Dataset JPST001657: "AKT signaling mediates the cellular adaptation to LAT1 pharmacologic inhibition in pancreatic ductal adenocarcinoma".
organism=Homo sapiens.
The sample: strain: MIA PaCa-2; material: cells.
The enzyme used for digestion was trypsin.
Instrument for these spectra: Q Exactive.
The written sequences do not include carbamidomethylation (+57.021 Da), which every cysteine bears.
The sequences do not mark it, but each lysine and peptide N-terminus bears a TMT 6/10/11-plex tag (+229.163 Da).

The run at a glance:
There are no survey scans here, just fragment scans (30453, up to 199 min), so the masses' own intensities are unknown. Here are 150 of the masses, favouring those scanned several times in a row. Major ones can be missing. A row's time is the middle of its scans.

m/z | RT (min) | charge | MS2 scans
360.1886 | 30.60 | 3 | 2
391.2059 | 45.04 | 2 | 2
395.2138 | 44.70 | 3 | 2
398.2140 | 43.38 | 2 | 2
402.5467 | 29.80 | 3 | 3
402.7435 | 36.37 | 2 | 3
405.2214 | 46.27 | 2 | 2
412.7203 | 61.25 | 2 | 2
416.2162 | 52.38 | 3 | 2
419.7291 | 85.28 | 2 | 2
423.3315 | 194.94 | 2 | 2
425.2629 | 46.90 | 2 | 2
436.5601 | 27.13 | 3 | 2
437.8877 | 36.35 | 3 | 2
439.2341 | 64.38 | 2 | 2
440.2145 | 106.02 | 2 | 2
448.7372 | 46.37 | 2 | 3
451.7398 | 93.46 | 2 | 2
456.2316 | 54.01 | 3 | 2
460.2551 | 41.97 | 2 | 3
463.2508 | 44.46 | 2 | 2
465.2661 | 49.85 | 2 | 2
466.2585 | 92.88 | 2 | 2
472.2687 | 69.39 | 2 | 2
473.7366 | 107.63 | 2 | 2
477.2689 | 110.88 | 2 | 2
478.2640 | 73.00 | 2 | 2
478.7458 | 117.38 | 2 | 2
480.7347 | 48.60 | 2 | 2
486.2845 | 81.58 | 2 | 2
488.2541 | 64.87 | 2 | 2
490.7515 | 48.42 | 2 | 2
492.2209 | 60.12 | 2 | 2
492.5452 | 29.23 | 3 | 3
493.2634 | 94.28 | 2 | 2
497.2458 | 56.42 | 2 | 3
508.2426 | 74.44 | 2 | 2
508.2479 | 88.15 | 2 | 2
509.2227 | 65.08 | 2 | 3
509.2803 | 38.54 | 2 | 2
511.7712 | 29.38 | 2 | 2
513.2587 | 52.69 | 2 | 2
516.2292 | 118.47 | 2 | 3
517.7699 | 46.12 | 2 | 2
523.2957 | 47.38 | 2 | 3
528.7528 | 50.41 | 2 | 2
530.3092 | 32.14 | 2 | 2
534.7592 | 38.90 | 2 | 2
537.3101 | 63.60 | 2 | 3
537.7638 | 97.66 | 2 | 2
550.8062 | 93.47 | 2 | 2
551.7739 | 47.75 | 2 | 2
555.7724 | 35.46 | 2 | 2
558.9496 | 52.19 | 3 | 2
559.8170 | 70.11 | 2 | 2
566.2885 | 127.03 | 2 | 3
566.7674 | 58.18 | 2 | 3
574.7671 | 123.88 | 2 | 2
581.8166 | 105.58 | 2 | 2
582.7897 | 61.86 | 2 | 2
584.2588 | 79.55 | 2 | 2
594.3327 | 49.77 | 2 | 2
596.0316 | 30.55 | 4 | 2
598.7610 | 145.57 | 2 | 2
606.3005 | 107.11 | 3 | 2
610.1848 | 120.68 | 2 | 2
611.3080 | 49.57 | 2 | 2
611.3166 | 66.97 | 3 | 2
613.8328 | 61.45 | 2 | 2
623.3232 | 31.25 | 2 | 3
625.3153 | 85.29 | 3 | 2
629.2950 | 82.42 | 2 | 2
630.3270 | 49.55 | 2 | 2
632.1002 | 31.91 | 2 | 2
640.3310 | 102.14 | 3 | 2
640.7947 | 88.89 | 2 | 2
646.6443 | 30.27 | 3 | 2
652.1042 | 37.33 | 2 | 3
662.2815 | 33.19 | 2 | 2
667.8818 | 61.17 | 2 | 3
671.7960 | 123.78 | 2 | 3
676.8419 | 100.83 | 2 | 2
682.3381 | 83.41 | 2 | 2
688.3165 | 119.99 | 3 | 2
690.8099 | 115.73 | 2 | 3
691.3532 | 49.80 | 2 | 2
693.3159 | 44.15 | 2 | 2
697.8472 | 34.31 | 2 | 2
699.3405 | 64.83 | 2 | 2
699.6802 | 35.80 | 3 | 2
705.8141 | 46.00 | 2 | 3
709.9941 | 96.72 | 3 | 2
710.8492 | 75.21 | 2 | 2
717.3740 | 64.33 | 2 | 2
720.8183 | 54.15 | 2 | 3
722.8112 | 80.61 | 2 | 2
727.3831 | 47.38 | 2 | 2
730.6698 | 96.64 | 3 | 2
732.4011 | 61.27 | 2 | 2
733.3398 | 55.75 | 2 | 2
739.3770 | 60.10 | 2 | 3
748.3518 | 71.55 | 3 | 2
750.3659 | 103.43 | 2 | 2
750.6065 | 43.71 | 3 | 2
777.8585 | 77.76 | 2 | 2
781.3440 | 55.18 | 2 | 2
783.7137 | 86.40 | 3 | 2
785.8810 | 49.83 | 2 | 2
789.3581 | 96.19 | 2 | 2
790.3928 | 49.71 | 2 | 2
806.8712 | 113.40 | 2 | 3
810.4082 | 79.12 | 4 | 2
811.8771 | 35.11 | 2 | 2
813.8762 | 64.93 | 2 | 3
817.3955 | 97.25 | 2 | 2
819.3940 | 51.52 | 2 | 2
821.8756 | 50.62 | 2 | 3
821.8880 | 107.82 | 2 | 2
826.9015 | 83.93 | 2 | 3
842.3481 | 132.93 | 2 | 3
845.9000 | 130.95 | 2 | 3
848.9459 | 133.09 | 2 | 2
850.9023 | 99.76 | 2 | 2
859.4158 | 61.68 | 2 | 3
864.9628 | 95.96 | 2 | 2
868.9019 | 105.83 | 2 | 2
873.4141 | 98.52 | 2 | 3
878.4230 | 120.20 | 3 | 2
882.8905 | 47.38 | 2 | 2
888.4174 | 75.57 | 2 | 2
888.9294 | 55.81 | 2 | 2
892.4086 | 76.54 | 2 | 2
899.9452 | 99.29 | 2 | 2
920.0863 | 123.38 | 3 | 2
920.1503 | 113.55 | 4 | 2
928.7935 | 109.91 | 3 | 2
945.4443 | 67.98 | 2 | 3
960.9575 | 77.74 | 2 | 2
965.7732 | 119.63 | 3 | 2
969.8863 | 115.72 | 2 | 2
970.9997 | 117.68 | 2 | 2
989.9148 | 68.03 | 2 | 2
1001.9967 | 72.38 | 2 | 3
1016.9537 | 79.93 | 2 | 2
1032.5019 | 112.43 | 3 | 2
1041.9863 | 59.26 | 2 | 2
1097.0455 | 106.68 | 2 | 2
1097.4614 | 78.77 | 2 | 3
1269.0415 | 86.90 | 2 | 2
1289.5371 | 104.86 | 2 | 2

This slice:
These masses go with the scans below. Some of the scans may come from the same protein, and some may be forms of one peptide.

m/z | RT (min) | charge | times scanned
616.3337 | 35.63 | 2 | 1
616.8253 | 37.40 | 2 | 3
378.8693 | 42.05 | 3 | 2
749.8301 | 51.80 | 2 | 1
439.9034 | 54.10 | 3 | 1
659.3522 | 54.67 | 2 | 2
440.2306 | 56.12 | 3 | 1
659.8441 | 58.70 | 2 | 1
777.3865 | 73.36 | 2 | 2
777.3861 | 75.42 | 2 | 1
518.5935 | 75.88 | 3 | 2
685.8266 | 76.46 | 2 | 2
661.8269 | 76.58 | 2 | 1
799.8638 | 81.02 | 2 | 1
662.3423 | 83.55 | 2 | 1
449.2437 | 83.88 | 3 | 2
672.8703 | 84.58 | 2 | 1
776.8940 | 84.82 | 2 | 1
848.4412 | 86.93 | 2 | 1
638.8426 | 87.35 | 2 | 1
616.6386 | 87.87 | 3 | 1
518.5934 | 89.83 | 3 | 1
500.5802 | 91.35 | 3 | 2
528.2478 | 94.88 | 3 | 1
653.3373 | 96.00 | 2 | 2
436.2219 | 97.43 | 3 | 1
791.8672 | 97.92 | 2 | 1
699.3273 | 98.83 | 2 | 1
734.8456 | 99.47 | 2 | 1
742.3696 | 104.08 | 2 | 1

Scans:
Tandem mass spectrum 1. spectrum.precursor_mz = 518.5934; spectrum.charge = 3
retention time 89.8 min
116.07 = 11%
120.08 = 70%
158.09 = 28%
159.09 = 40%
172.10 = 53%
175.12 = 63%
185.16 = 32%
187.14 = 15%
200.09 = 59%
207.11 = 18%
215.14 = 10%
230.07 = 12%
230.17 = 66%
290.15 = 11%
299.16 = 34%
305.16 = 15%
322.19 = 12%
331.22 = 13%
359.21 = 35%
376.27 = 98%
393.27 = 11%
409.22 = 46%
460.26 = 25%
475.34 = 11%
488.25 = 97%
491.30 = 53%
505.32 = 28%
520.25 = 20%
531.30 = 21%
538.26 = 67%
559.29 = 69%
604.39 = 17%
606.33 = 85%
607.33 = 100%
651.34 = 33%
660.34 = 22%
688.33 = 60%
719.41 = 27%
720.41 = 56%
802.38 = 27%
Peak assignments:
y1: 175.12
y2: 322.19
y3: 409.22
y4: 538.26
y5: 651.34
b1: 359.21
b2: 488.25
b3: 559.29
b4: 688.33
b5: 802.38
y1-NH3: 158.09
y2-NH3: 305.16
y4-H2O: 520.25
a1: 331.22
a2: 460.26
a3: 531.30
a4: 660.34
int. TL-CO: 187.14
int. TL: 215.14
immonium F: 120.08
tag ion: 230.17
Call: EEAENTLQ(deam)SFR, 99%
From: Vimentin (VIM, P08670)

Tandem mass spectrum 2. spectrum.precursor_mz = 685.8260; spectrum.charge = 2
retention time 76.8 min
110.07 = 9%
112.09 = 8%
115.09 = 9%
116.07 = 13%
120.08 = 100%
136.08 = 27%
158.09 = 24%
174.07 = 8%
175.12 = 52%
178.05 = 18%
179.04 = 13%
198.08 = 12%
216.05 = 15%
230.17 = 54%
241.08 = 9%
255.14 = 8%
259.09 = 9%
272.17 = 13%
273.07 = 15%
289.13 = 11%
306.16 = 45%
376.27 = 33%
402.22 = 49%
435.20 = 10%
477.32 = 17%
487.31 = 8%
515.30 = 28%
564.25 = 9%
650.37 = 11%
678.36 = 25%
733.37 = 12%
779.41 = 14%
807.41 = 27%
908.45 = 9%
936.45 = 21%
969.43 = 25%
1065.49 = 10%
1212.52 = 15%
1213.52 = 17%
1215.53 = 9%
Peak assignments:
y1: 175.12
y2: 306.16
y3: 435.20
y4: 564.25
y7: 969.43
b2: 402.22
b3: 515.30
b4: 678.36
b5: 807.41
b6: 936.45
b7: 1065.49
y1-NH3: 158.09
y2-NH3: 289.13
a3: 487.31
a4: 650.37
a5: 779.41
a6: 908.45
int. EE-H2O: 241.08
int. EE: 259.09
immonium R-NH3: 112.09
immonium Y: 136.08
tag ion: 230.17
Call: GDLYEEEMR, 99%
From: Vimentin (VIM, P08670)

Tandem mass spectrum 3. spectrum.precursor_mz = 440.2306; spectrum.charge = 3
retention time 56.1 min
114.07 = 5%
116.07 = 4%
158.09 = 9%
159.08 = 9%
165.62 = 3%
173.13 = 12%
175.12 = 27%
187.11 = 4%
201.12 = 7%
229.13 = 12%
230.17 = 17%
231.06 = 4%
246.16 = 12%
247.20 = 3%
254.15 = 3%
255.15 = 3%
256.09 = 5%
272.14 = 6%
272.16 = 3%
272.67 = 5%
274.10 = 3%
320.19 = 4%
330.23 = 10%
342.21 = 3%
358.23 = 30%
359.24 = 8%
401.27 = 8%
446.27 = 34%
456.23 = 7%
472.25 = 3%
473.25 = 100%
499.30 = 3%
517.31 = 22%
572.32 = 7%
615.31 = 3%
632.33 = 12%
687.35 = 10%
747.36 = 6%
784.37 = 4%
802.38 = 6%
Peak assignments:
y1: 175.12
y2: 246.16
y3: 359.24
y4: 446.27
y5: 517.31
y6: 632.33
y7: 747.36
b1: 358.23
b2: 473.25
b3: 572.32
b4: 687.35
b5: 802.38
y1-NH3: 158.09
y2-NH3: 229.13
y3-NH3: 342.21
y5-H2O: 499.30
y6-NH3: 615.31
b2-NH3: 456.23
b5-H2O: 784.37
a1: 330.23
int. AS: 159.08
int. SL-CO: 173.13
int. SL: 201.12
int. DN(deam): 231.06
int. ASL-H2O: 254.15
int. N(deam)AS-H2O: 256.09
int. ASL: 272.16
int. N(deam)AS: 274.10
tag ion: 230.17
Call: QDVDN(deam)ASLAR, 99%
From: Vimentin (VIM, P08670)

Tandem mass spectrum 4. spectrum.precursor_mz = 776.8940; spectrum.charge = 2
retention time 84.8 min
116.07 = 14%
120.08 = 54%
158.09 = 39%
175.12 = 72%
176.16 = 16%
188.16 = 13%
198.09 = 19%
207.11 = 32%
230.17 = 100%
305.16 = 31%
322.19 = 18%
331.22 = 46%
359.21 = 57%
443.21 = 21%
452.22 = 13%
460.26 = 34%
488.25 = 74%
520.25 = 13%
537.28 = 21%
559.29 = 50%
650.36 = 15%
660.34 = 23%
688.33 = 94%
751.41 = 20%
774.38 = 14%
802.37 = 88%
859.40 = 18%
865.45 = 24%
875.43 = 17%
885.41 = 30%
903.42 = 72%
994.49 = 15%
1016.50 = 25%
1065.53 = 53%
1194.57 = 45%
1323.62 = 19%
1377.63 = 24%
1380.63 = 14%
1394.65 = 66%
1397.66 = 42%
Against scan 1, the neutral mass is about 0.98 Da lighter. Shared peaks include scan 1's b1, b2, b3, b4, b5, y1 and y2. Moved by the same mass: scan 1's y4 to 537.28, y5 to 650.36.
Peak assignments:
y1: 175.12
y2: 322.19
y4: 537.28
y5: 650.36
y6: 751.41
y7: 865.45
y8: 994.49
y9: 1065.53
y10: 1194.57
b1: 359.21
b2: 488.25
b3: 559.29
b4: 688.33
b5: 802.37
b6: 903.42
b7: 1016.50
y1-NH3: 158.09
y2-NH3: 305.16
y4-NH3: 520.25
b6-H2O: 885.41
a1: 331.22
a2: 460.26
a4: 660.34
a5: 774.38
a6: 875.43
immonium F: 120.08
tag ion: 230.17
Call: EEAENTLQSFR, 99%
From: Vimentin (VIM, P08670)

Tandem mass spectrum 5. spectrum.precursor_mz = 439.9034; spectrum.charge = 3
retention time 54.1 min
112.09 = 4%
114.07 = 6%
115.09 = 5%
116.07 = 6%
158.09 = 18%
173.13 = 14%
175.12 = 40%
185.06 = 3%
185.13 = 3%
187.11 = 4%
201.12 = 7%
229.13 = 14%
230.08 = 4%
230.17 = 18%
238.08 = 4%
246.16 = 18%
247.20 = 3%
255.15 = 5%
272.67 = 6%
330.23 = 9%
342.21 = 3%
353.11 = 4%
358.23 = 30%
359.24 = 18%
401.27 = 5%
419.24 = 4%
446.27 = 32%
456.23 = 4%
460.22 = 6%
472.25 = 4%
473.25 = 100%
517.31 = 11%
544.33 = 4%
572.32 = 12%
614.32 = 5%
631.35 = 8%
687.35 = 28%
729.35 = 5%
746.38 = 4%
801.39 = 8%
Against scan 3, this peptide measures about 0.98 Da lighter. Shared peaks include scan 3's b2, b3, b4, y1, y2, y3, y4 and y5. Shifted by that mass: scan 3's b5 to 801.39, y6 to 631.35, y7 to 746.38.
Peak assignments:
y1: 175.12
y2: 246.16
y3: 359.24
y4: 446.27
y5: 517.31
y6: 631.35
y7: 746.38
b1: 358.23
b2: 473.25
b3: 572.32
b4: 687.35
b5: 801.39
y1-NH3: 158.09
y2-NH3: 229.13
y3-NH3: 342.21
y6-NH3: 614.32
y7-NH3: 729.35
b2-NH3: 456.23
a1: 330.23
a3: 544.33
int. SL-CO: 173.13
int. LA: 185.13
int. SL: 201.12
int. DN: 230.08
immonium R-NH3: 112.09
tag ion: 230.17
Call: QDVDNASLAR, 99%
From: Vimentin (VIM, P08670)

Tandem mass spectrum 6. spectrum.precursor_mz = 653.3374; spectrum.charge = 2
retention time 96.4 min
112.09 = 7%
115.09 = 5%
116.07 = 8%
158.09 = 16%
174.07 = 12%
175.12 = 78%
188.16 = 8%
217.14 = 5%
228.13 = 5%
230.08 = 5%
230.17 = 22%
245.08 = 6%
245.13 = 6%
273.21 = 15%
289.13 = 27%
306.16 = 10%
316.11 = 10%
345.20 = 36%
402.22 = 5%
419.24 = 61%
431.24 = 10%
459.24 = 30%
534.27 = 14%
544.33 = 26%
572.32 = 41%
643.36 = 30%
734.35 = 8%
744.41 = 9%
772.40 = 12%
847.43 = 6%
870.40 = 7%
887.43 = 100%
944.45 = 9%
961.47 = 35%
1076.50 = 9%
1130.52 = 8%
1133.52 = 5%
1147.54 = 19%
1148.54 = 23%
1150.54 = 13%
Peak assignments:
y1: 175.12
y2: 306.16
y3: 419.24
y4: 534.27
y6: 734.35
y7: 847.43
y8: 961.47
b1: 345.20
b2: 459.24
b3: 572.32
b4: 643.36
b5: 772.40
b6: 887.43
y1-NH3: 158.09
y2-NH3: 289.13
y3-NH3: 402.22
y8-NH3: 944.45
b6-NH3: 870.40
a2: 431.24
a3: 544.33
a5: 744.41
int. IM-CO: 217.14
int. NL: 228.13
int. ED: 245.08
int. IM: 245.13
int. AED: 316.11
immonium R-NH3: 112.09
tag ion: 230.17
Call: DNLAEDIMR, 99%
From: Vimentin (VIM, P08670)

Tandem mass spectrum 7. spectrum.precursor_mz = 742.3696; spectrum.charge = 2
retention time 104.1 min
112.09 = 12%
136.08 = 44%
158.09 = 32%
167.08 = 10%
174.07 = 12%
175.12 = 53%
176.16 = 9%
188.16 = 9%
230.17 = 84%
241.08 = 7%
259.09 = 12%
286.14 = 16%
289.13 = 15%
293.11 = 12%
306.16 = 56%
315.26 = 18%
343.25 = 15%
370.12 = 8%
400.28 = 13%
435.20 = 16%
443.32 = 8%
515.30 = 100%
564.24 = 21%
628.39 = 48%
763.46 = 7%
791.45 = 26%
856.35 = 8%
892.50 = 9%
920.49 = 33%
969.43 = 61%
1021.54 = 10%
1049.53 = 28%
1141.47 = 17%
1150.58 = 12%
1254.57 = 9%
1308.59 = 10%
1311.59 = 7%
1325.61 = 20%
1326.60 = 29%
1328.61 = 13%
Against scan 2, the neutral mass is about 113.09 Da heavier. The peaks in common include that scan's y1, y2, y3, y4 and y7. Shifted by that mass: scan 2's b2 to 515.30 (b3 here), b3 to 628.39 (b4 here), b4 to 791.45 (b5 here), b5 to 920.49 (b6 here), b6 to 1049.53 (b7 here).
Peak assignments:
y1: 175.12
y2: 306.16
y3: 435.20
y4: 564.24
y6: 856.35
y7: 969.43
y9: 1141.47
b1: 343.25
b2: 400.28
b3: 515.30
b4: 628.39
b5: 791.45
b6: 920.49
b7: 1049.53
y1-NH3: 158.09
y2-NH3: 289.13
a1: 315.26
a5: 763.46
a6: 892.50
a7: 1021.54
int. EE-H2O: 241.08
int. EE: 259.09
int. GDL: 286.14
int. YE: 293.11
immonium R-NH3: 112.09
immonium Y: 136.08
tag ion: 230.17
Call: LGDLYEEEMR, 99%
From: Vimentin (VIM, P08670)

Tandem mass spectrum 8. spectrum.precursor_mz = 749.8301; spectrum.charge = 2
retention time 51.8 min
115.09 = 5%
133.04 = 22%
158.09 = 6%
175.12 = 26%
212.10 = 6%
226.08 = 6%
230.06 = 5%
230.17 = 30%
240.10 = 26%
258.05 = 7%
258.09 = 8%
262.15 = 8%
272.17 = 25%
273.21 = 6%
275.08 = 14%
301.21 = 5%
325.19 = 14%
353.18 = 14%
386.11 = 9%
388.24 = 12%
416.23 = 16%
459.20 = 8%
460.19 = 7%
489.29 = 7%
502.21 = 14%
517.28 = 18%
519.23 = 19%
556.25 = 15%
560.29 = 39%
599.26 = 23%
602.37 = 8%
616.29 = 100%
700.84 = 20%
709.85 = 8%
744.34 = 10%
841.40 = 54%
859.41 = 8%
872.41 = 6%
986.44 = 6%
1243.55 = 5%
Peak assignments:
y1: 175.12
y2: 272.17
b1: 301.21
b2: 388.24
b4: 560.29
y1-NH3: 158.09
y6-H3PO4: 616.29
y8-H3PO4: 744.34
y9-H3PO4: 841.40
a1: 273.21
parent-H3PO4++: 700.84
tag ion: 230.17
Call: ASGDPGASGMS(ph)PR, 85% or ASGDPGAS(ph)GMSPR, 15%
From: Putative RNA-binding protein 15B (RBM15B, Q8NDT2)

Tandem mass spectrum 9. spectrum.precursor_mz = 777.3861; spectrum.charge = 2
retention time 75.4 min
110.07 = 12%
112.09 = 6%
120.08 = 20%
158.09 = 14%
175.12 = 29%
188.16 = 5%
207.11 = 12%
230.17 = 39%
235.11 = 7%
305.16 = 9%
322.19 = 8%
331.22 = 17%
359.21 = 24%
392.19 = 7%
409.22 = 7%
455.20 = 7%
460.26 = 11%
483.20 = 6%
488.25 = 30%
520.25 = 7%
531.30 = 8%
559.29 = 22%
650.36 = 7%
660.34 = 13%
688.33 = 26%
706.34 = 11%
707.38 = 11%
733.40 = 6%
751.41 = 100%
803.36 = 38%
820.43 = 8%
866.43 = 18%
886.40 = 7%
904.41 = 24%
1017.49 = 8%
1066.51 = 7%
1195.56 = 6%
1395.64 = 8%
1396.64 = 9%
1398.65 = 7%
Same neutral mass as scan 1, in a different charge state, but 14 min earlier. A modification may sit on another residue here, which would move the fragments between the two sites. Recurring here: that scan's b1, b2, b3, b4, y1, y2 and y3.
Peak assignments:
y1: 175.12
y2: 322.19
y3: 409.22
y5: 650.36
y6: 751.41
y7: 866.43
y9: 1066.51
y10: 1195.56
b1: 359.21
b2: 488.25
b3: 559.29
b4: 688.33
b5: 803.36
b6: 904.41
b7: 1017.49
y1-NH3: 158.09
y2-NH3: 305.16
y3-NH3: 392.19
y4-NH3: 520.25
y6-H2O: 733.40
b6-H2O: 886.40
a1: 331.22
a2: 460.26
a3: 531.30
a4: 660.34
int. SF-CO: 207.11
int. SF: 235.11
immonium R-NH3: 112.09
immonium F: 120.08
tag ion: 230.17
Call: EEAEN(deam)TLQSFR, 99%
From: Vimentin (VIM, P08670)

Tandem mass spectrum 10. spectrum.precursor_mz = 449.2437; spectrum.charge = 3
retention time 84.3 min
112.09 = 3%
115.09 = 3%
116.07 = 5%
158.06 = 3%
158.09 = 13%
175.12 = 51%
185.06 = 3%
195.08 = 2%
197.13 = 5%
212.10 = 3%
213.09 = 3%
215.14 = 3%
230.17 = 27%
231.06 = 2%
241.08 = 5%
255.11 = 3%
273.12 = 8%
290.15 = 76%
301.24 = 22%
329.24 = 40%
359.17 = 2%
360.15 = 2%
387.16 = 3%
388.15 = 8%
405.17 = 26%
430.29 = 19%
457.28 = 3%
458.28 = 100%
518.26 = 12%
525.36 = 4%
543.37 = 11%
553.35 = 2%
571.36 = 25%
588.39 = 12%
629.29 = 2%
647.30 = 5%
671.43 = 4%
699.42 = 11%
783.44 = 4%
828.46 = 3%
Peak assignments:
y1: 175.12
y2: 290.15
y3: 405.17
y4: 518.26
y5: 647.30
b1: 329.24
b2: 458.28
b3: 571.36
b4: 699.42
b5: 828.46
y1-NH3: 158.09
y2-NH3: 273.12
y3-H2O: 387.16
y3-NH3: 388.15
y5-H2O: 629.29
b3-H2O: 553.35
a1: 301.24
a2: 430.29
a3: 543.37
a4: 671.43
int. N(deam)D: 231.06
immonium R-NH3: 112.09
tag ion: 230.17
Call: VELQELN(deam)DR, 99%
From: Vimentin (VIM, P08670) (or a close relative)

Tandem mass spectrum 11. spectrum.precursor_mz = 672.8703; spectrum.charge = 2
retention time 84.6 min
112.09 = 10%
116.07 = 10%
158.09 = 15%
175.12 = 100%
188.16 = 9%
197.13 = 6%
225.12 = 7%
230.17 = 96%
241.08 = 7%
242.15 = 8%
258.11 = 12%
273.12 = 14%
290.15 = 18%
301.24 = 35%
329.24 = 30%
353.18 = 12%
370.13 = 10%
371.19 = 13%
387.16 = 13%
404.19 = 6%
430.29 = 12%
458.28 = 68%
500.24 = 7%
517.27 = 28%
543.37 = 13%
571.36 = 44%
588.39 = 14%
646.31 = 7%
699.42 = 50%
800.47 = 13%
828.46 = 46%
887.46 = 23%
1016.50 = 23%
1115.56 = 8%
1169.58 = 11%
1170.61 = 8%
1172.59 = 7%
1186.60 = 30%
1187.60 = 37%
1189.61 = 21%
Relative to scan 10, the neutral mass is about 0.98 Da lighter. The peaks in common include that scan's b1, b2, b3, b4, b5, y1 and y2. Shifted by that mass: scan 10's y3 to 404.19, y4 to 517.27, y5 to 646.31.
Peak assignments:
y1: 175.12
y2: 290.15
y3: 404.19
y4: 517.27
y5: 646.31
y7: 887.46
y8: 1016.50
b1: 329.24
b2: 458.28
b3: 571.36
b4: 699.42
b5: 828.46
y1-NH3: 158.09
y2-NH3: 273.12
y3-NH3: 387.16
y4-NH3: 500.24
a1: 301.24
a2: 430.29
a3: 543.37
a5: 800.47
int. LQ: 242.15
int. QE: 258.11
int. ELQ-H2O: 353.18
int. ELQ: 371.19
immonium R-NH3: 112.09
tag ion: 230.17
Call: VELQELNDR, 99%
From: Vimentin (VIM, P08670) (or a close relative)

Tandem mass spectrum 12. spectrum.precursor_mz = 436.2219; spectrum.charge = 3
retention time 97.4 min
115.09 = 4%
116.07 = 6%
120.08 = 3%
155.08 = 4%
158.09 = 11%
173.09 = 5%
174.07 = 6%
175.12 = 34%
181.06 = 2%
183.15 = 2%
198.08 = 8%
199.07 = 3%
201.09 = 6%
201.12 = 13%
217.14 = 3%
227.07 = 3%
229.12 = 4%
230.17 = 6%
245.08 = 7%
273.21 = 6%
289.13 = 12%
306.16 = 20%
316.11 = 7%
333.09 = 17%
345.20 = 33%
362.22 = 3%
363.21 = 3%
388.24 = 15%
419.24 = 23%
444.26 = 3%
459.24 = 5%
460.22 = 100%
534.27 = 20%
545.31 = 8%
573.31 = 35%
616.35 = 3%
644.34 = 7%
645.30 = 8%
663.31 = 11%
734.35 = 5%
Relative to scan 6, the neutral mass is about 0.98 Da heavier. Shared peaks include scan 6's b1, y1, y2, y3, y4 and y6. Shifted by that mass: that scan's b2 to 460.22, b3 to 573.31, b4 to 644.34.
Peak assignments:
y1: 175.12
y2: 306.16
y3: 419.24
y4: 534.27
y5: 663.31
y6: 734.35
b1: 345.20
b2: 460.22
b3: 573.31
b4: 644.34
y1-NH3: 158.09
y2-NH3: 289.13
y5-H2O: 645.30
a3: 545.31
a4: 616.35
int. AE-CO: 173.09
int. AE: 201.09
int. N(deam)L-CO: 201.12
int. ED-H2O: 227.07
int. N(deam)L: 229.12
int. ED: 245.08
int. AED: 316.11
tag ion: 230.17
Call: DN(deam)LAEDIMR, 99%
From: Vimentin (VIM, P08670)

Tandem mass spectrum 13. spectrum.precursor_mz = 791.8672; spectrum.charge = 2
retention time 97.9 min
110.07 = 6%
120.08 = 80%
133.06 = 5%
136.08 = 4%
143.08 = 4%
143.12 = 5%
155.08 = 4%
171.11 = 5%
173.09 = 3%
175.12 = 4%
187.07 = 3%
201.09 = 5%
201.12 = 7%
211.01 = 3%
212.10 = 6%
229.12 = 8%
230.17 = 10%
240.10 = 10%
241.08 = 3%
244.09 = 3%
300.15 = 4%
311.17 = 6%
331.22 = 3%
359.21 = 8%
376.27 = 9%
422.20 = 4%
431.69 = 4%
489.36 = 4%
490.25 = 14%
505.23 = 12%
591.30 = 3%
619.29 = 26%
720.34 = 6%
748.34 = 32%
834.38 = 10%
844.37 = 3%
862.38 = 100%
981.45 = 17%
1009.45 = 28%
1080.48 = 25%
Peak assignments:
y1: 133.06
b1: 359.21
b2: 490.25
b3: 619.29
b4: 748.34
b5: 862.38
b6: 1009.45
b7: 1080.48
y2-NH3: 187.07
b5-H2O: 844.37
a1: 331.22
a3: 591.30
a4: 720.34
a5: 834.38
a6: 981.45
int. AA: 143.08
int. AV-CO: 143.12
int. AV: 171.11
int. EA-CO: 173.09
int. EA: 201.09
int. VE-CO: 201.12
int. VE: 229.12
int. EN: 244.09
int. AVE: 300.15
immonium F: 120.08
tag ion: 230.17
Call: EMEENFAVEAAN, 99%
From: Vimentin (VIM, P08670)

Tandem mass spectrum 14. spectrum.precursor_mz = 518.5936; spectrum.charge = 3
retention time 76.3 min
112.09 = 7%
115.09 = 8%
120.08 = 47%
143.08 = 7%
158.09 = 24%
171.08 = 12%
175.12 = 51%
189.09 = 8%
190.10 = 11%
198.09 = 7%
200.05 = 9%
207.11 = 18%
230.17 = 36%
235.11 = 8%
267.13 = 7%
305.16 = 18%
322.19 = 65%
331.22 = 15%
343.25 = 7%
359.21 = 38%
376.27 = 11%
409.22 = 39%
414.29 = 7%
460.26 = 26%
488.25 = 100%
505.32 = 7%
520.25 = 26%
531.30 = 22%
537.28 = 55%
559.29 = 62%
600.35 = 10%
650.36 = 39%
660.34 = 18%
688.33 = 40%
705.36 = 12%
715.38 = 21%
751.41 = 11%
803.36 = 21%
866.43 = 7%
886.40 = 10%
The same precursor as scan 1, but 14 min earlier. A modification may sit on another residue here, which would move the fragments between the two sites. Shared peaks include that scan's b1, b2, b3, b4, y1, y2 and y3.
Peak assignments:
y1: 175.12
y2: 322.19
y3: 409.22
y4: 537.28
y5: 650.36
y6: 751.41
y7: 866.43
b1: 359.21
b2: 488.25
b3: 559.29
b4: 688.33
b5: 803.36
y1-NH3: 158.09
y2-NH3: 305.16
y4-NH3: 520.25
b6-H2O: 886.40
a1: 331.22
a2: 460.26
a3: 531.30
a4: 660.34
int. SF-CO: 207.11
int. SF: 235.11
immonium R-NH3: 112.09
immonium F: 120.08
tag ion: 230.17
Call: EEAEN(deam)TLQSFR, 99%
From: Vimentin (VIM, P08670)

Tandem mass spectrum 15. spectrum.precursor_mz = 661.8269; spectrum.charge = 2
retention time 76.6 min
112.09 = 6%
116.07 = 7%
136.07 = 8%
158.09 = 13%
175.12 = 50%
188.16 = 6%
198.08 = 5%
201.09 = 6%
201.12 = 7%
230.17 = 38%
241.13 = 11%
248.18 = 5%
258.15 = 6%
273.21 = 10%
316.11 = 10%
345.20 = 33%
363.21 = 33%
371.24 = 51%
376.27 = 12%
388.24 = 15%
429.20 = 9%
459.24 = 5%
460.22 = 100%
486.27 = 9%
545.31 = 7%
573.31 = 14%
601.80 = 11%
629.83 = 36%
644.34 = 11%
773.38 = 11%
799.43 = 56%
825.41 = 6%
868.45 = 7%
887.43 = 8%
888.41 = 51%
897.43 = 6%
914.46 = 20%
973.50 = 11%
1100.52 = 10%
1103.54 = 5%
Compared with scan 12, this peptide measures about 16.00 Da heavier. Shared peaks include scan 12's b1, b2, b3, b4 and y1.
Peak assignments:
y1: 175.12
b1: 345.20
b2: 460.22
b3: 573.31
b4: 644.34
b5: 773.38
b6: 888.41
y1-NH3: 158.09
y2-CH4SO: 258.15
y3-CH4SO: 371.24
y4-CH4SO: 486.27
y7-CH4SO: 799.43
y8-CH4SO: 914.46
a3: 545.31
parent-CH4SO++: 629.83
int. AED: 316.11
int. N(deam)LAE: 429.20
immonium R-NH3: 112.09
tag ion: 230.17
Call: DN(deam)LAEDIM(ox)R, 98%
From: Vimentin (VIM, P08670)

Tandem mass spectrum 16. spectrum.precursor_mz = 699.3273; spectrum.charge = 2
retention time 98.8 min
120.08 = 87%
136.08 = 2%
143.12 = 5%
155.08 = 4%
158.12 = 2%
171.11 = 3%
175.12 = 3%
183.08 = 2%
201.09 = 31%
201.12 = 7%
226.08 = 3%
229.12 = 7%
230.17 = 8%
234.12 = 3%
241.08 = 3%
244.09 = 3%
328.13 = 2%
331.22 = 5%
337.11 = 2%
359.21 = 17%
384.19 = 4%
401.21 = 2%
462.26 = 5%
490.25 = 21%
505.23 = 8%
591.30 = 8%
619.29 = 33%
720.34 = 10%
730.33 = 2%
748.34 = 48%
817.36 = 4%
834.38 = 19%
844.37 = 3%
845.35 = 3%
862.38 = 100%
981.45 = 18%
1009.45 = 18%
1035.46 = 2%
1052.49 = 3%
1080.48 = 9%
Against scan 13, the neutral mass is about 185.08 Da lighter. Recurring here: scan 13's b1, b2, b3, b4, b5, b6 and b7.
Peak assignments:
b1: 359.21
b2: 490.25
b3: 619.29
b4: 748.34
b5: 862.38
b6: 1009.45
b7: 1080.48
y2-H2O: 201.09
b4-H2O: 730.33
b5-H2O: 844.37
b5-NH3: 845.35
a1: 331.22
a2: 462.26
a3: 591.30
a4: 720.34
a5: 834.38
a6: 981.45
a7: 1052.49
int. AV-CO: 143.12
int. AV: 171.11
int. VE-CO: 201.12
int. EN-H2O: 226.08
int. VE: 229.12
int. EN: 244.09
immonium F: 120.08
tag ion: 230.17
Call: EMEENFAVEA, 99%
From: Vimentin (VIM, P08670)

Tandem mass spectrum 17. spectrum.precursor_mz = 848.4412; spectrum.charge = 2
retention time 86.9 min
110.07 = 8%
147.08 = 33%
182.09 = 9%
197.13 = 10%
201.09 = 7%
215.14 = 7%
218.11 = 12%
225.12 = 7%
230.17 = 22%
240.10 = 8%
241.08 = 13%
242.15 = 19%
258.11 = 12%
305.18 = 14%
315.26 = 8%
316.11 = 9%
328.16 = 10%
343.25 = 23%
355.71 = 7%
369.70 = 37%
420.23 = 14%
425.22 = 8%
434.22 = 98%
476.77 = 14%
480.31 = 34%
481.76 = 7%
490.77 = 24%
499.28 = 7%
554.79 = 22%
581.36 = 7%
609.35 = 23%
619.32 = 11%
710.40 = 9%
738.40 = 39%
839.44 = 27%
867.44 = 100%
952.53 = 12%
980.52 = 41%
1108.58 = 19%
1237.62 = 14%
Peak assignments:
y1: 147.08
y2: 218.11
b1: 343.25
b2: 480.31
b3: 609.35
b4: 738.40
b5: 867.44
b6: 980.52
b6++: 490.77
b7: 1108.58
b7++: 554.79
b8: 1237.62
b8++: 619.32
y2-NH3: 201.09
y3-H2O: 328.16
b6-H2O++: 481.76
a1: 315.26
a3: 581.36
a4: 710.40
a5: 839.44
a6: 952.53
int. QE-H2O: 240.10
int. IQ: 242.15
int. QE: 258.11
immonium H: 110.07
tag ion: 230.17
Call: LHEEEIQELQAQ, 99%
From: Vimentin (VIM, P08670)

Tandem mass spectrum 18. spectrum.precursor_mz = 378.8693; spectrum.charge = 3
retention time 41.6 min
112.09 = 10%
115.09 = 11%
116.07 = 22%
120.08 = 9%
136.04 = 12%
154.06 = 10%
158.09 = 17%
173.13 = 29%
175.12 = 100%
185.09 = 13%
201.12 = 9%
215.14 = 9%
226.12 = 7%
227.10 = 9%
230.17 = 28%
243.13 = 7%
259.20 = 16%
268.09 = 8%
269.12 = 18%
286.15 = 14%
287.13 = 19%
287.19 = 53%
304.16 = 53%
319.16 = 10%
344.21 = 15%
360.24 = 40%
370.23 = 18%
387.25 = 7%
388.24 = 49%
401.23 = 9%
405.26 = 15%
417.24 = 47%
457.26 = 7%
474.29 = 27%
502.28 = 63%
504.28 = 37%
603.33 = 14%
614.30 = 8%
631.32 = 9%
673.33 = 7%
Peak assignments:
y1: 175.12
y2: 304.16
y3: 417.24
y4: 504.28
b1: 287.19
b2: 388.24
b3: 502.28
b4: 631.32
y1-NH3: 158.09
y2-H2O: 286.15
y2-NH3: 287.13
b2-H2O: 370.23
b4-NH3: 614.30
a1: 259.20
a2: 360.24
a3: 474.29
a4: 603.33
int. SL-CO: 173.13
int. SL: 201.12
int. LE-CO: 215.14
int. LE: 243.13
immonium R-NH3: 112.09
tag ion: 230.17
Call: GTNESLER, 99%
From: Vimentin (VIM, P08670) (or a close relative)

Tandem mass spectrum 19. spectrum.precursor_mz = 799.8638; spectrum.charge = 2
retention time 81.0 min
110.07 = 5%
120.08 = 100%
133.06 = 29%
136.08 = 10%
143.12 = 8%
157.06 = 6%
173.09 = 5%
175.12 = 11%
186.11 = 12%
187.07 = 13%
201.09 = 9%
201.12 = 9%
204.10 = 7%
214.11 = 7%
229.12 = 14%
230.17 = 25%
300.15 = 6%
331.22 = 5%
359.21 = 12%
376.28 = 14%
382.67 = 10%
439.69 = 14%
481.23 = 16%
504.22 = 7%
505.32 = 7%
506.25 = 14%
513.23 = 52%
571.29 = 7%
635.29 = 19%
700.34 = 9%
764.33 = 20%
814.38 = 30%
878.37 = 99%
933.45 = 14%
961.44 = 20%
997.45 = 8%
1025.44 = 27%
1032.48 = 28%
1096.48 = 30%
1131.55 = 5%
Relative to scan 13, this peptide measures about 15.99 Da heavier. The peaks in common include that scan's b1 and y1. Shifted by that mass: that scan's b2 to 506.25, b3 to 635.29, b4 to 764.33, b5 to 878.37, b6 to 1025.44.
Peak assignments:
y1: 133.06
y2: 204.10
b1: 359.21
b2: 506.25
b3: 635.29
b4: 764.33
b5: 878.37
b6: 1025.44
b7: 1096.48
y2-NH3: 187.07
b3-CH4SO: 571.29
b4-CH4SO: 700.34
b5-CH4SO: 814.38
b6-CH4SO: 961.44
b7-CH4SO: 1032.48
b8-CH4SO: 1131.55
a1: 331.22
a6: 997.45
int. EA-CO: 173.09
int. EA: 201.09
int. VE-CO: 201.12
int. VE: 229.12
int. AVE: 300.15
immonium F: 120.08
tag ion: 230.17
Call: EM(ox)EENFAVEAAN, 99%
From: Vimentin (VIM, P08670)

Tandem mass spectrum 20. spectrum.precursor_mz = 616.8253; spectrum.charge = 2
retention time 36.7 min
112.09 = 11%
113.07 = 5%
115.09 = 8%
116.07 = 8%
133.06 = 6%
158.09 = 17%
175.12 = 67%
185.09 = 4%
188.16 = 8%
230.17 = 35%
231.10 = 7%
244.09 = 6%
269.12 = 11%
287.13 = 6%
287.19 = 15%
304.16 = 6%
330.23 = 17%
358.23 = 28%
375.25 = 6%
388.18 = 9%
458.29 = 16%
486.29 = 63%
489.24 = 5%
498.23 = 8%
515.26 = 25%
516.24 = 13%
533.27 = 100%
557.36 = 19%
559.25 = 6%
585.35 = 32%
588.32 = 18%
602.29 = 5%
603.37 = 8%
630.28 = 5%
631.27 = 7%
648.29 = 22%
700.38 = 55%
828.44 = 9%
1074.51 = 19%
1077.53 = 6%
Peak assignments:
y1: 175.12
y2: 304.16
y4: 533.27
y5: 648.29
b1: 287.19
b2: 358.23
b3: 486.29
b4: 585.35
b5: 700.38
b6: 828.44
y1-NH3: 158.09
y2-NH3: 287.13
y3-NH3: 388.18
y4-H2O: 515.26
y4-NH3: 516.24
y5-H2O: 630.28
y5-NH3: 631.27
a2: 330.23
a3: 458.29
a4: 557.36
int. TE: 231.10
int. N(deam)Q: 244.09
immonium R-NH3: 112.09
tag ion: 230.17
Call: GAQVN(deam)QTER, 99%
From: Breast cancer anti-estrogen resistance protein 3 (BCAR3, O75815)

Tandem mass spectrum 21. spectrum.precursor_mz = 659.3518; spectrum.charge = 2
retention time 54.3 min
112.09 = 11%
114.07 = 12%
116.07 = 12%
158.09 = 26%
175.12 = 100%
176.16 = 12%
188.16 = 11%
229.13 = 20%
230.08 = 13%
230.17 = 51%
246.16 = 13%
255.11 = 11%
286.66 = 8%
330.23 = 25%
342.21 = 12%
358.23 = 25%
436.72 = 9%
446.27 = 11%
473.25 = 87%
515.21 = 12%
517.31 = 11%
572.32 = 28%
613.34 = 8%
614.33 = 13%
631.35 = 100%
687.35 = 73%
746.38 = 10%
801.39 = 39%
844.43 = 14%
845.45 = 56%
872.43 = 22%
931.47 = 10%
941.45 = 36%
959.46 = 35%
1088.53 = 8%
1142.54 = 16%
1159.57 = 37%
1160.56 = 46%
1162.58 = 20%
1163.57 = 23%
The same neutral mass as scan 5, at another charge and at about the same time. Shared peaks include that scan's b4, b5, y1, y2, y4, y5, y6 and y7.
Peak assignments:
y1: 175.12
y2: 246.16
y4: 446.27
y5: 517.31
y6: 631.35
y7: 746.38
y8: 845.45
b1: 358.23
b2: 473.25
b3: 572.32
b4: 687.35
b5: 801.39
b6: 872.43
b7: 959.46
y1-NH3: 158.09
y2-NH3: 229.13
y3-NH3: 342.21
y6-H2O: 613.34
y6-NH3: 614.33
b7-H2O: 941.45
a1: 330.23
a6: 844.43
a7: 931.47
int. DN: 230.08
immonium R-NH3: 112.09
tag ion: 230.17
Call: QDVDNASLAR, 99%
From: Vimentin (VIM, P08670)

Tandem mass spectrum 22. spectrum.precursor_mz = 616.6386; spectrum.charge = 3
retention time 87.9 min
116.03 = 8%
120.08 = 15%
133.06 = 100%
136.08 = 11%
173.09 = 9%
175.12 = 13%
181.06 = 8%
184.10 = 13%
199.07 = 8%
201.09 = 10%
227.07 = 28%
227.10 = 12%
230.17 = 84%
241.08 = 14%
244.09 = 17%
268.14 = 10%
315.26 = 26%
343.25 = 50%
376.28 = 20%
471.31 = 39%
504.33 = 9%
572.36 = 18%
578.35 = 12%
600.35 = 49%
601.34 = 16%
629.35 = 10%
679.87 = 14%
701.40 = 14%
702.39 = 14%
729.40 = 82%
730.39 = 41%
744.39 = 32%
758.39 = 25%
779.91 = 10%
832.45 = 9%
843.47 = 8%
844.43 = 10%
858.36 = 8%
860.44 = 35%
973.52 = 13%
Peak assignments:
y1: 133.06
b1: 343.25
b2: 471.31
b3: 600.35
b4: 729.40
b5: 860.44
b6: 973.52
b8++: 629.35
b10++: 758.39
y1-NH3: 116.03
y2-H2O: 244.09
y7-NH3: 858.36
a1: 315.26
a3: 572.36
a4: 701.40
a5: 832.45
int. EA-CO: 173.09
int. EA: 201.09
tag ion: 230.17
Call: LQEEMLQREEAEN, 99%
From: Vimentin (VIM, P08670)

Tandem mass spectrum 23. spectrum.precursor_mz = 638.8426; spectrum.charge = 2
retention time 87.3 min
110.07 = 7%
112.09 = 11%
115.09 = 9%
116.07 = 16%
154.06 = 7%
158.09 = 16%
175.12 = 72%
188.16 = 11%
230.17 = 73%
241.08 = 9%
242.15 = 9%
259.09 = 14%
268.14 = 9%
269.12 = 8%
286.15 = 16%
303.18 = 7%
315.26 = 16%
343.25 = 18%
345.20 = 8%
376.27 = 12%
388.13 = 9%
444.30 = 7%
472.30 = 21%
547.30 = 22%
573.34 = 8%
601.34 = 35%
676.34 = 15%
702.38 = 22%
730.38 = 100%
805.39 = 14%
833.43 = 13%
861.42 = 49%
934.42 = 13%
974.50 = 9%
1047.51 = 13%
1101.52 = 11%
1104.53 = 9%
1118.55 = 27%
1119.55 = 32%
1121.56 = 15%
Peak assignments:
y1: 175.12
y2: 303.18
y4: 547.30
y5: 676.34
y6: 805.39
y7: 934.42
b1: 343.25
b2: 472.30
b3: 601.34
b4: 730.38
b5: 861.42
b6: 974.50
y1-NH3: 158.09
y2-NH3: 286.15
a1: 315.26
a2: 444.30
a3: 573.34
a4: 702.38
a5: 833.43
int. Q(deam)E-H2O: 241.08
int. LQ: 242.15
int. Q(deam)E: 259.09
int. Q(deam)EE: 388.13
immonium R-NH3: 112.09
tag ion: 230.17
Call: LQ(deam)EEMLQR, 99%
From: Vimentin (VIM, P08670)

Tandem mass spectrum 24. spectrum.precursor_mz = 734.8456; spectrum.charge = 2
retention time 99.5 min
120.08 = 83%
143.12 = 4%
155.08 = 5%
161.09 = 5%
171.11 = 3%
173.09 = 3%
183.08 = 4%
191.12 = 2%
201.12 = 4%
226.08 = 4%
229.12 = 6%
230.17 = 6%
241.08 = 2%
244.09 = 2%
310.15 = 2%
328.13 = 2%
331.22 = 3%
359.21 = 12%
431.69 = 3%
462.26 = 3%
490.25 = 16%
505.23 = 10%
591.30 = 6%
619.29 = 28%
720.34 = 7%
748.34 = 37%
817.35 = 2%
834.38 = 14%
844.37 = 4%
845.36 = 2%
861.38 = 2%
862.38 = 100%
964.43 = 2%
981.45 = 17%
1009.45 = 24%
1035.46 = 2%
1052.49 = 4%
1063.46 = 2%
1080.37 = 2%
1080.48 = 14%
Against scan 16, this peptide measures about 71.04 Da heavier. Recurring here: that scan's b1, b2, b3, b4, b5, b6 and b7.
Peak assignments:
y2: 161.09
b1: 359.21
b2: 490.25
b3: 619.29
b4: 748.34
b5: 862.38
b6: 1009.45
b7: 1080.48
b5-H2O: 844.37
b5-NH3: 845.36
b7-NH3: 1063.46
a1: 331.22
a2: 462.26
a3: 591.30
a4: 720.34
a5: 834.38
a6: 981.45
a7: 1052.49
int. AV-CO: 143.12
int. AV: 171.11
int. VE-CO: 201.12
int. EN-H2O: 226.08
int. VE: 229.12
int. EN: 244.09
immonium F: 120.08
tag ion: 230.17
Call: EMEENFAVEAA, 99%
From: Vimentin (VIM, P08670)

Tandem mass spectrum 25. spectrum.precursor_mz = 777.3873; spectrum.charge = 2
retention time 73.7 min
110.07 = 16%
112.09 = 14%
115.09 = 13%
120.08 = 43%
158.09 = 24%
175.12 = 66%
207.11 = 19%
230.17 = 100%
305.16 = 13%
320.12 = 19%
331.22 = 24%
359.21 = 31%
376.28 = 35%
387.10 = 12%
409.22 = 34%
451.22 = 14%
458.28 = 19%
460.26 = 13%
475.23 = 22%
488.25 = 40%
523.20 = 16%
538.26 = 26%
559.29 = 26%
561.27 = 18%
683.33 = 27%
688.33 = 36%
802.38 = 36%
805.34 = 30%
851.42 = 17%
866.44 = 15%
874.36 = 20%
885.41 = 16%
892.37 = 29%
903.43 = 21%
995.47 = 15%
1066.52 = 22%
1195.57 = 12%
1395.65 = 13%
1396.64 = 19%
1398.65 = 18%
Same neutral mass as scan 14, at another charge, but 3 min earlier. A modification may sit on another residue here, which would move the fragments between the two sites. The peaks in common include scan 14's b1, b2, b3, b4, y1, y3 and y7.
Peak assignments:
y1: 175.12
y3: 409.22
y4: 538.26
y7: 866.44
y8: 995.47
y9: 1066.52
y10: 1195.57
b1: 359.21
b2: 488.25
b3: 559.29
b4: 688.33
b5: 802.38
b6: 903.43
y1-NH3: 158.09
y2-NH3: 305.16
b6-H2O: 885.41
a1: 331.22
a2: 460.26
immonium R-NH3: 112.09
immonium F: 120.08
tag ion: 230.17
Call: EEAENTLQ(deam)SFR, 99%
From: Vimentin (VIM, P08670)

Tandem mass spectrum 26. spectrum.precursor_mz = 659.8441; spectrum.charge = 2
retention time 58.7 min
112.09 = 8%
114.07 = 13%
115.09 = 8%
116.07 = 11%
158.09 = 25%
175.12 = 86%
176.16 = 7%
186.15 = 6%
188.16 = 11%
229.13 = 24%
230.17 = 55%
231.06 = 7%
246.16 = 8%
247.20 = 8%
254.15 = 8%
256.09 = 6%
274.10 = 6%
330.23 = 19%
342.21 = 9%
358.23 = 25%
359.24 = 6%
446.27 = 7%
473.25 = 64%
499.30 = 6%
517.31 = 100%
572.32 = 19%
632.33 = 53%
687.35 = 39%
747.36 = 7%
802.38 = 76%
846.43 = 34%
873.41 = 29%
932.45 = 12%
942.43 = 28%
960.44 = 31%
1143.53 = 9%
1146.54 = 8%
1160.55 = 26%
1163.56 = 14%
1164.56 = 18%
The same neutral mass as scan 3, in a different charge state, but 3 min later. The peaks in common include scan 3's b5, y1, y2, y3, y4, y5, y6 and y7.
Peak assignments:
y1: 175.12
y2: 246.16
y3: 359.24
y4: 446.27
y5: 517.31
y6: 632.33
y7: 747.36
y8: 846.43
b1: 358.23
b2: 473.25
b3: 572.32
b4: 687.35
b5: 802.38
b6: 873.41
b7: 960.44
y1-NH3: 158.09
y2-NH3: 229.13
y3-NH3: 342.21
y5-H2O: 499.30
b7-H2O: 942.43
a1: 330.23
a7: 932.45
int. DN(deam): 231.06
int. N(deam)AS-H2O: 256.09
int. N(deam)AS: 274.10
immonium R-NH3: 112.09
tag ion: 230.17
Call: QDVDN(deam)ASLAR, 99%
From: Vimentin (VIM, P08670)

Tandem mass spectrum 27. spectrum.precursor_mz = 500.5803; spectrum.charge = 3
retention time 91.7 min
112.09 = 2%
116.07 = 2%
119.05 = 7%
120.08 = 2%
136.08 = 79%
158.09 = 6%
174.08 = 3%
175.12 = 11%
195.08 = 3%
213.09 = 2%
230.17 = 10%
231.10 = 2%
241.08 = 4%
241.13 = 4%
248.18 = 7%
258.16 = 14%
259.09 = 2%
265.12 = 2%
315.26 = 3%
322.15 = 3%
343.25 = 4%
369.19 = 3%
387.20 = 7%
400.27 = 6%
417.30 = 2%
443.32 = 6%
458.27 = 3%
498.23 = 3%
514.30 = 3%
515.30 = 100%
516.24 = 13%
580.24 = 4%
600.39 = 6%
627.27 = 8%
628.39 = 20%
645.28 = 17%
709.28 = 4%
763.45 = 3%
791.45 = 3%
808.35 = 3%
Compared with scan 7, this peptide measures about 15.99 Da heavier. The peaks in common include that scan's b1, b2, b3, b4, b5 and y1. Moved by the same mass: that scan's y2 to 322.15, y4 to 580.24.
Peak assignments:
y1: 175.12
y2: 322.15
y4: 580.24
y5: 709.28
b1: 343.25
b2: 400.27
b3: 515.30
b4: 628.39
b5: 791.45
y1-NH3: 158.09
y2-CH4SO: 258.16
y3-CH4SO: 387.20
y4-CH4SO: 516.24
y5-CH4SO: 645.28
y6-CH4SO: 808.35
a1: 315.26
a4: 600.39
a5: 763.45
int. EE-CO: 231.10
int. EE-H2O: 241.08
int. EE: 259.09
immonium R-NH3: 112.09
immonium Y: 136.08
tag ion: 230.17
Call: LGDLYEEEM(ox)R, 99%
From: Vimentin (VIM, P08670)

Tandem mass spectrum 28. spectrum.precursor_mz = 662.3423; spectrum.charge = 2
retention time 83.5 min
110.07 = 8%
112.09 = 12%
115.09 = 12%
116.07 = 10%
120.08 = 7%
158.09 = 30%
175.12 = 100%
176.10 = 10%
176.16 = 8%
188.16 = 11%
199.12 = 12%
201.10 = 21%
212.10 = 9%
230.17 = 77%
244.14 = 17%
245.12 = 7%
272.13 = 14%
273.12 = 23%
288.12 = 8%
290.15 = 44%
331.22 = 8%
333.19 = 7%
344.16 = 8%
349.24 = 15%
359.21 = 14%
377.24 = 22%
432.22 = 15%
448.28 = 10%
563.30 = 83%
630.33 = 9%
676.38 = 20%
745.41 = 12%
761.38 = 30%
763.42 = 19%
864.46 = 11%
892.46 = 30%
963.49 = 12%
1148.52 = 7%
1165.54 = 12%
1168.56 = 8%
Peak assignments:
y1: 175.12
y2: 290.15
y4: 432.22
y7: 761.38
b1: 377.24
b2: 448.28
b3: 563.30
b4: 676.38
b5: 763.42
b6: 892.46
b7: 963.49
y1-NH3: 158.09
y2-H2O: 272.13
y2-NH3: 273.12
y3-NH3: 344.16
b5-H2O: 745.41
a1: 349.24
a6: 864.46
int. SEA: 288.12
immonium R-NH3: 112.09
immonium F: 120.08
tag ion: 230.17
Call: FADLSEAAN(deam)R, 99%
From: Vimentin (VIM, P08670)

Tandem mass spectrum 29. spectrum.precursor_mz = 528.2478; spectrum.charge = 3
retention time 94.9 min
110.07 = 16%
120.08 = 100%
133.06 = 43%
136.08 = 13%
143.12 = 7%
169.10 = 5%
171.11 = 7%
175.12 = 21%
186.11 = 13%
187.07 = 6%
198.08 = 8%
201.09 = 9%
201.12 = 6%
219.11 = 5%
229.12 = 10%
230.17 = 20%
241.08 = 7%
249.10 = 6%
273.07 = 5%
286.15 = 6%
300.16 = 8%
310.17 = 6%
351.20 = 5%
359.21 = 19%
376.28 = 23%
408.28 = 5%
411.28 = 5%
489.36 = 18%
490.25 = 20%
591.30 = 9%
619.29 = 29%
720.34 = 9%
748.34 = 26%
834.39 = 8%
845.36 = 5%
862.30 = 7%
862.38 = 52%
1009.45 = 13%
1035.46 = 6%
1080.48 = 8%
The same neutral mass as scan 13, in a different charge state, but 3 min earlier. Recurring here: scan 13's b1, b2, b3, b4, b5, b6, b7 and y1.
Peak assignments:
y1: 133.06
b1: 359.21
b2: 490.25
b3: 619.29
b4: 748.34
b5: 862.38
b6: 1009.45
b7: 1080.48
y2-NH3: 187.07
b5-NH3: 845.36
a3: 591.30
a4: 720.34
a5: 834.39
int. AV-CO: 143.12
int. AV: 171.11
int. EA: 201.09
int. VE-CO: 201.12
int. FA: 219.11
int. VE: 229.12
int. AVE: 300.16
immonium F: 120.08
tag ion: 230.17
Call: EMEENFAVEAAN, 99%
From: Vimentin (VIM, P08670)

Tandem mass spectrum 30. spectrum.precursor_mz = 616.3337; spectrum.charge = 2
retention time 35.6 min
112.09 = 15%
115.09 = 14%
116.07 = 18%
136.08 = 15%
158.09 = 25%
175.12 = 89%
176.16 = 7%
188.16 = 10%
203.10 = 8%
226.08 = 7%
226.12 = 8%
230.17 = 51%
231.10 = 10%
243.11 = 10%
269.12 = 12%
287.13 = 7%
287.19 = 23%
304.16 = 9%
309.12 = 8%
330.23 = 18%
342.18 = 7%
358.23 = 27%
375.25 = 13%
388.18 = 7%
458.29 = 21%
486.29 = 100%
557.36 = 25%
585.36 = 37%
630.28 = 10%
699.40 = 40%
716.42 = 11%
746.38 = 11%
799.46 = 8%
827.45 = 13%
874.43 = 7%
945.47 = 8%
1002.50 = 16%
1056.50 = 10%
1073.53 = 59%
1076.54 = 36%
Relative to scan 20, the neutral mass is about 0.98 Da lighter. The peaks in common include scan 20's b1, b2, b3, b4, y1 and y2. Shifted by that mass: that scan's b5 to 699.40, b6 to 827.45.
Peak assignments:
y1: 175.12
y2: 304.16
y6: 746.38
y7: 874.43
y8: 945.47
b1: 287.19
b2: 358.23
b3: 486.29
b4: 585.36
b5: 699.40
b6: 827.45
y1-NH3: 158.09
y2-NH3: 287.13
y3-NH3: 388.18
y5-NH3: 630.28
a2: 330.23
a3: 458.29
a4: 557.36
a6: 799.46
int. TE-CO: 203.10
int. TE: 231.10
int. NQ: 243.11
int. QVN: 342.18
immonium R-NH3: 112.09
tag ion: 230.17
Call: GAQVNQTER, 99%
From: Breast cancer anti-estrogen resistance protein 3 (BCAR3, O75815)

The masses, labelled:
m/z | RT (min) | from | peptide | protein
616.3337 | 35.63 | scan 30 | GAQVNQTER | BCAR3
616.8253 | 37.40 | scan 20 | GAQVN(deam)QTER | BCAR3
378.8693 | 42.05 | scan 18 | GTNESLER | VIM (or a close relative)
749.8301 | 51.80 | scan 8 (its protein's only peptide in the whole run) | ASGDPGASGMS(ph)PR (site uncertain) | RBM15B (rests on one peptide)
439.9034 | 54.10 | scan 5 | QDVDNASLAR | VIM
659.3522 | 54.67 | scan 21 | QDVDNASLAR | VIM
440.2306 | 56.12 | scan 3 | QDVDN(deam)ASLAR | VIM
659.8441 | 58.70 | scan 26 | QDVDN(deam)ASLAR | VIM
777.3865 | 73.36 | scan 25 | EEAENTLQ(deam)SFR | VIM
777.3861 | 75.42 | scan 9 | EEAEN(deam)TLQSFR | VIM
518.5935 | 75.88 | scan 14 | EEAEN(deam)TLQSFR | VIM
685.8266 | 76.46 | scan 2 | GDLYEEEMR | VIM
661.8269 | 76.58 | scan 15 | DN(deam)LAEDIM(ox)R | VIM
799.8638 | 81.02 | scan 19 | EM(ox)EENFAVEAAN | VIM
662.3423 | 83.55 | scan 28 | FADLSEAAN(deam)R | VIM
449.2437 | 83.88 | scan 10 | VELQELN(deam)DR | VIM (or a close relative)
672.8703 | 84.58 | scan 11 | VELQELNDR | VIM (or a close relative)
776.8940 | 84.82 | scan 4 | EEAENTLQSFR | VIM
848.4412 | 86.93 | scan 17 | LHEEEIQELQAQ | VIM
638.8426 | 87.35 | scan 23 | LQ(deam)EEMLQR | VIM
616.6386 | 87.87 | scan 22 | LQEEMLQREEAEN | VIM
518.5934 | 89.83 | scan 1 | EEAENTLQ(deam)SFR | VIM
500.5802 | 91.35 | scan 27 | LGDLYEEEM(ox)R | VIM
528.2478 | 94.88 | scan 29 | EMEENFAVEAAN | VIM
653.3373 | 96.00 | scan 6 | DNLAEDIMR | VIM
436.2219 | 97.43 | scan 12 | DN(deam)LAEDIMR | VIM
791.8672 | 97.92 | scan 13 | EMEENFAVEAAN | VIM
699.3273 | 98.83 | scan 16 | EMEENFAVEA | VIM
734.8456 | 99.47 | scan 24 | EMEENFAVEAA | VIM
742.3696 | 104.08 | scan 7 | LGDLYEEEMR | VIM

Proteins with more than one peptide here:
- Scans 1, 2, 3, 4, 5, 6, 7, 9, 10, 11, 12, 13, 14, 15, 16, 17, 18, 19, 21, 22, 23, 24, 25, 26, 27, 28 and 29: 14 peptides of Vimentin (VIM, P08670). These scans cover residues 105-113, 146-155, 176-184, 189-217, 237-248, 295-304, 335-342 and 346-357 of its 466 residues. 2 of the peptides could also come from a close relative.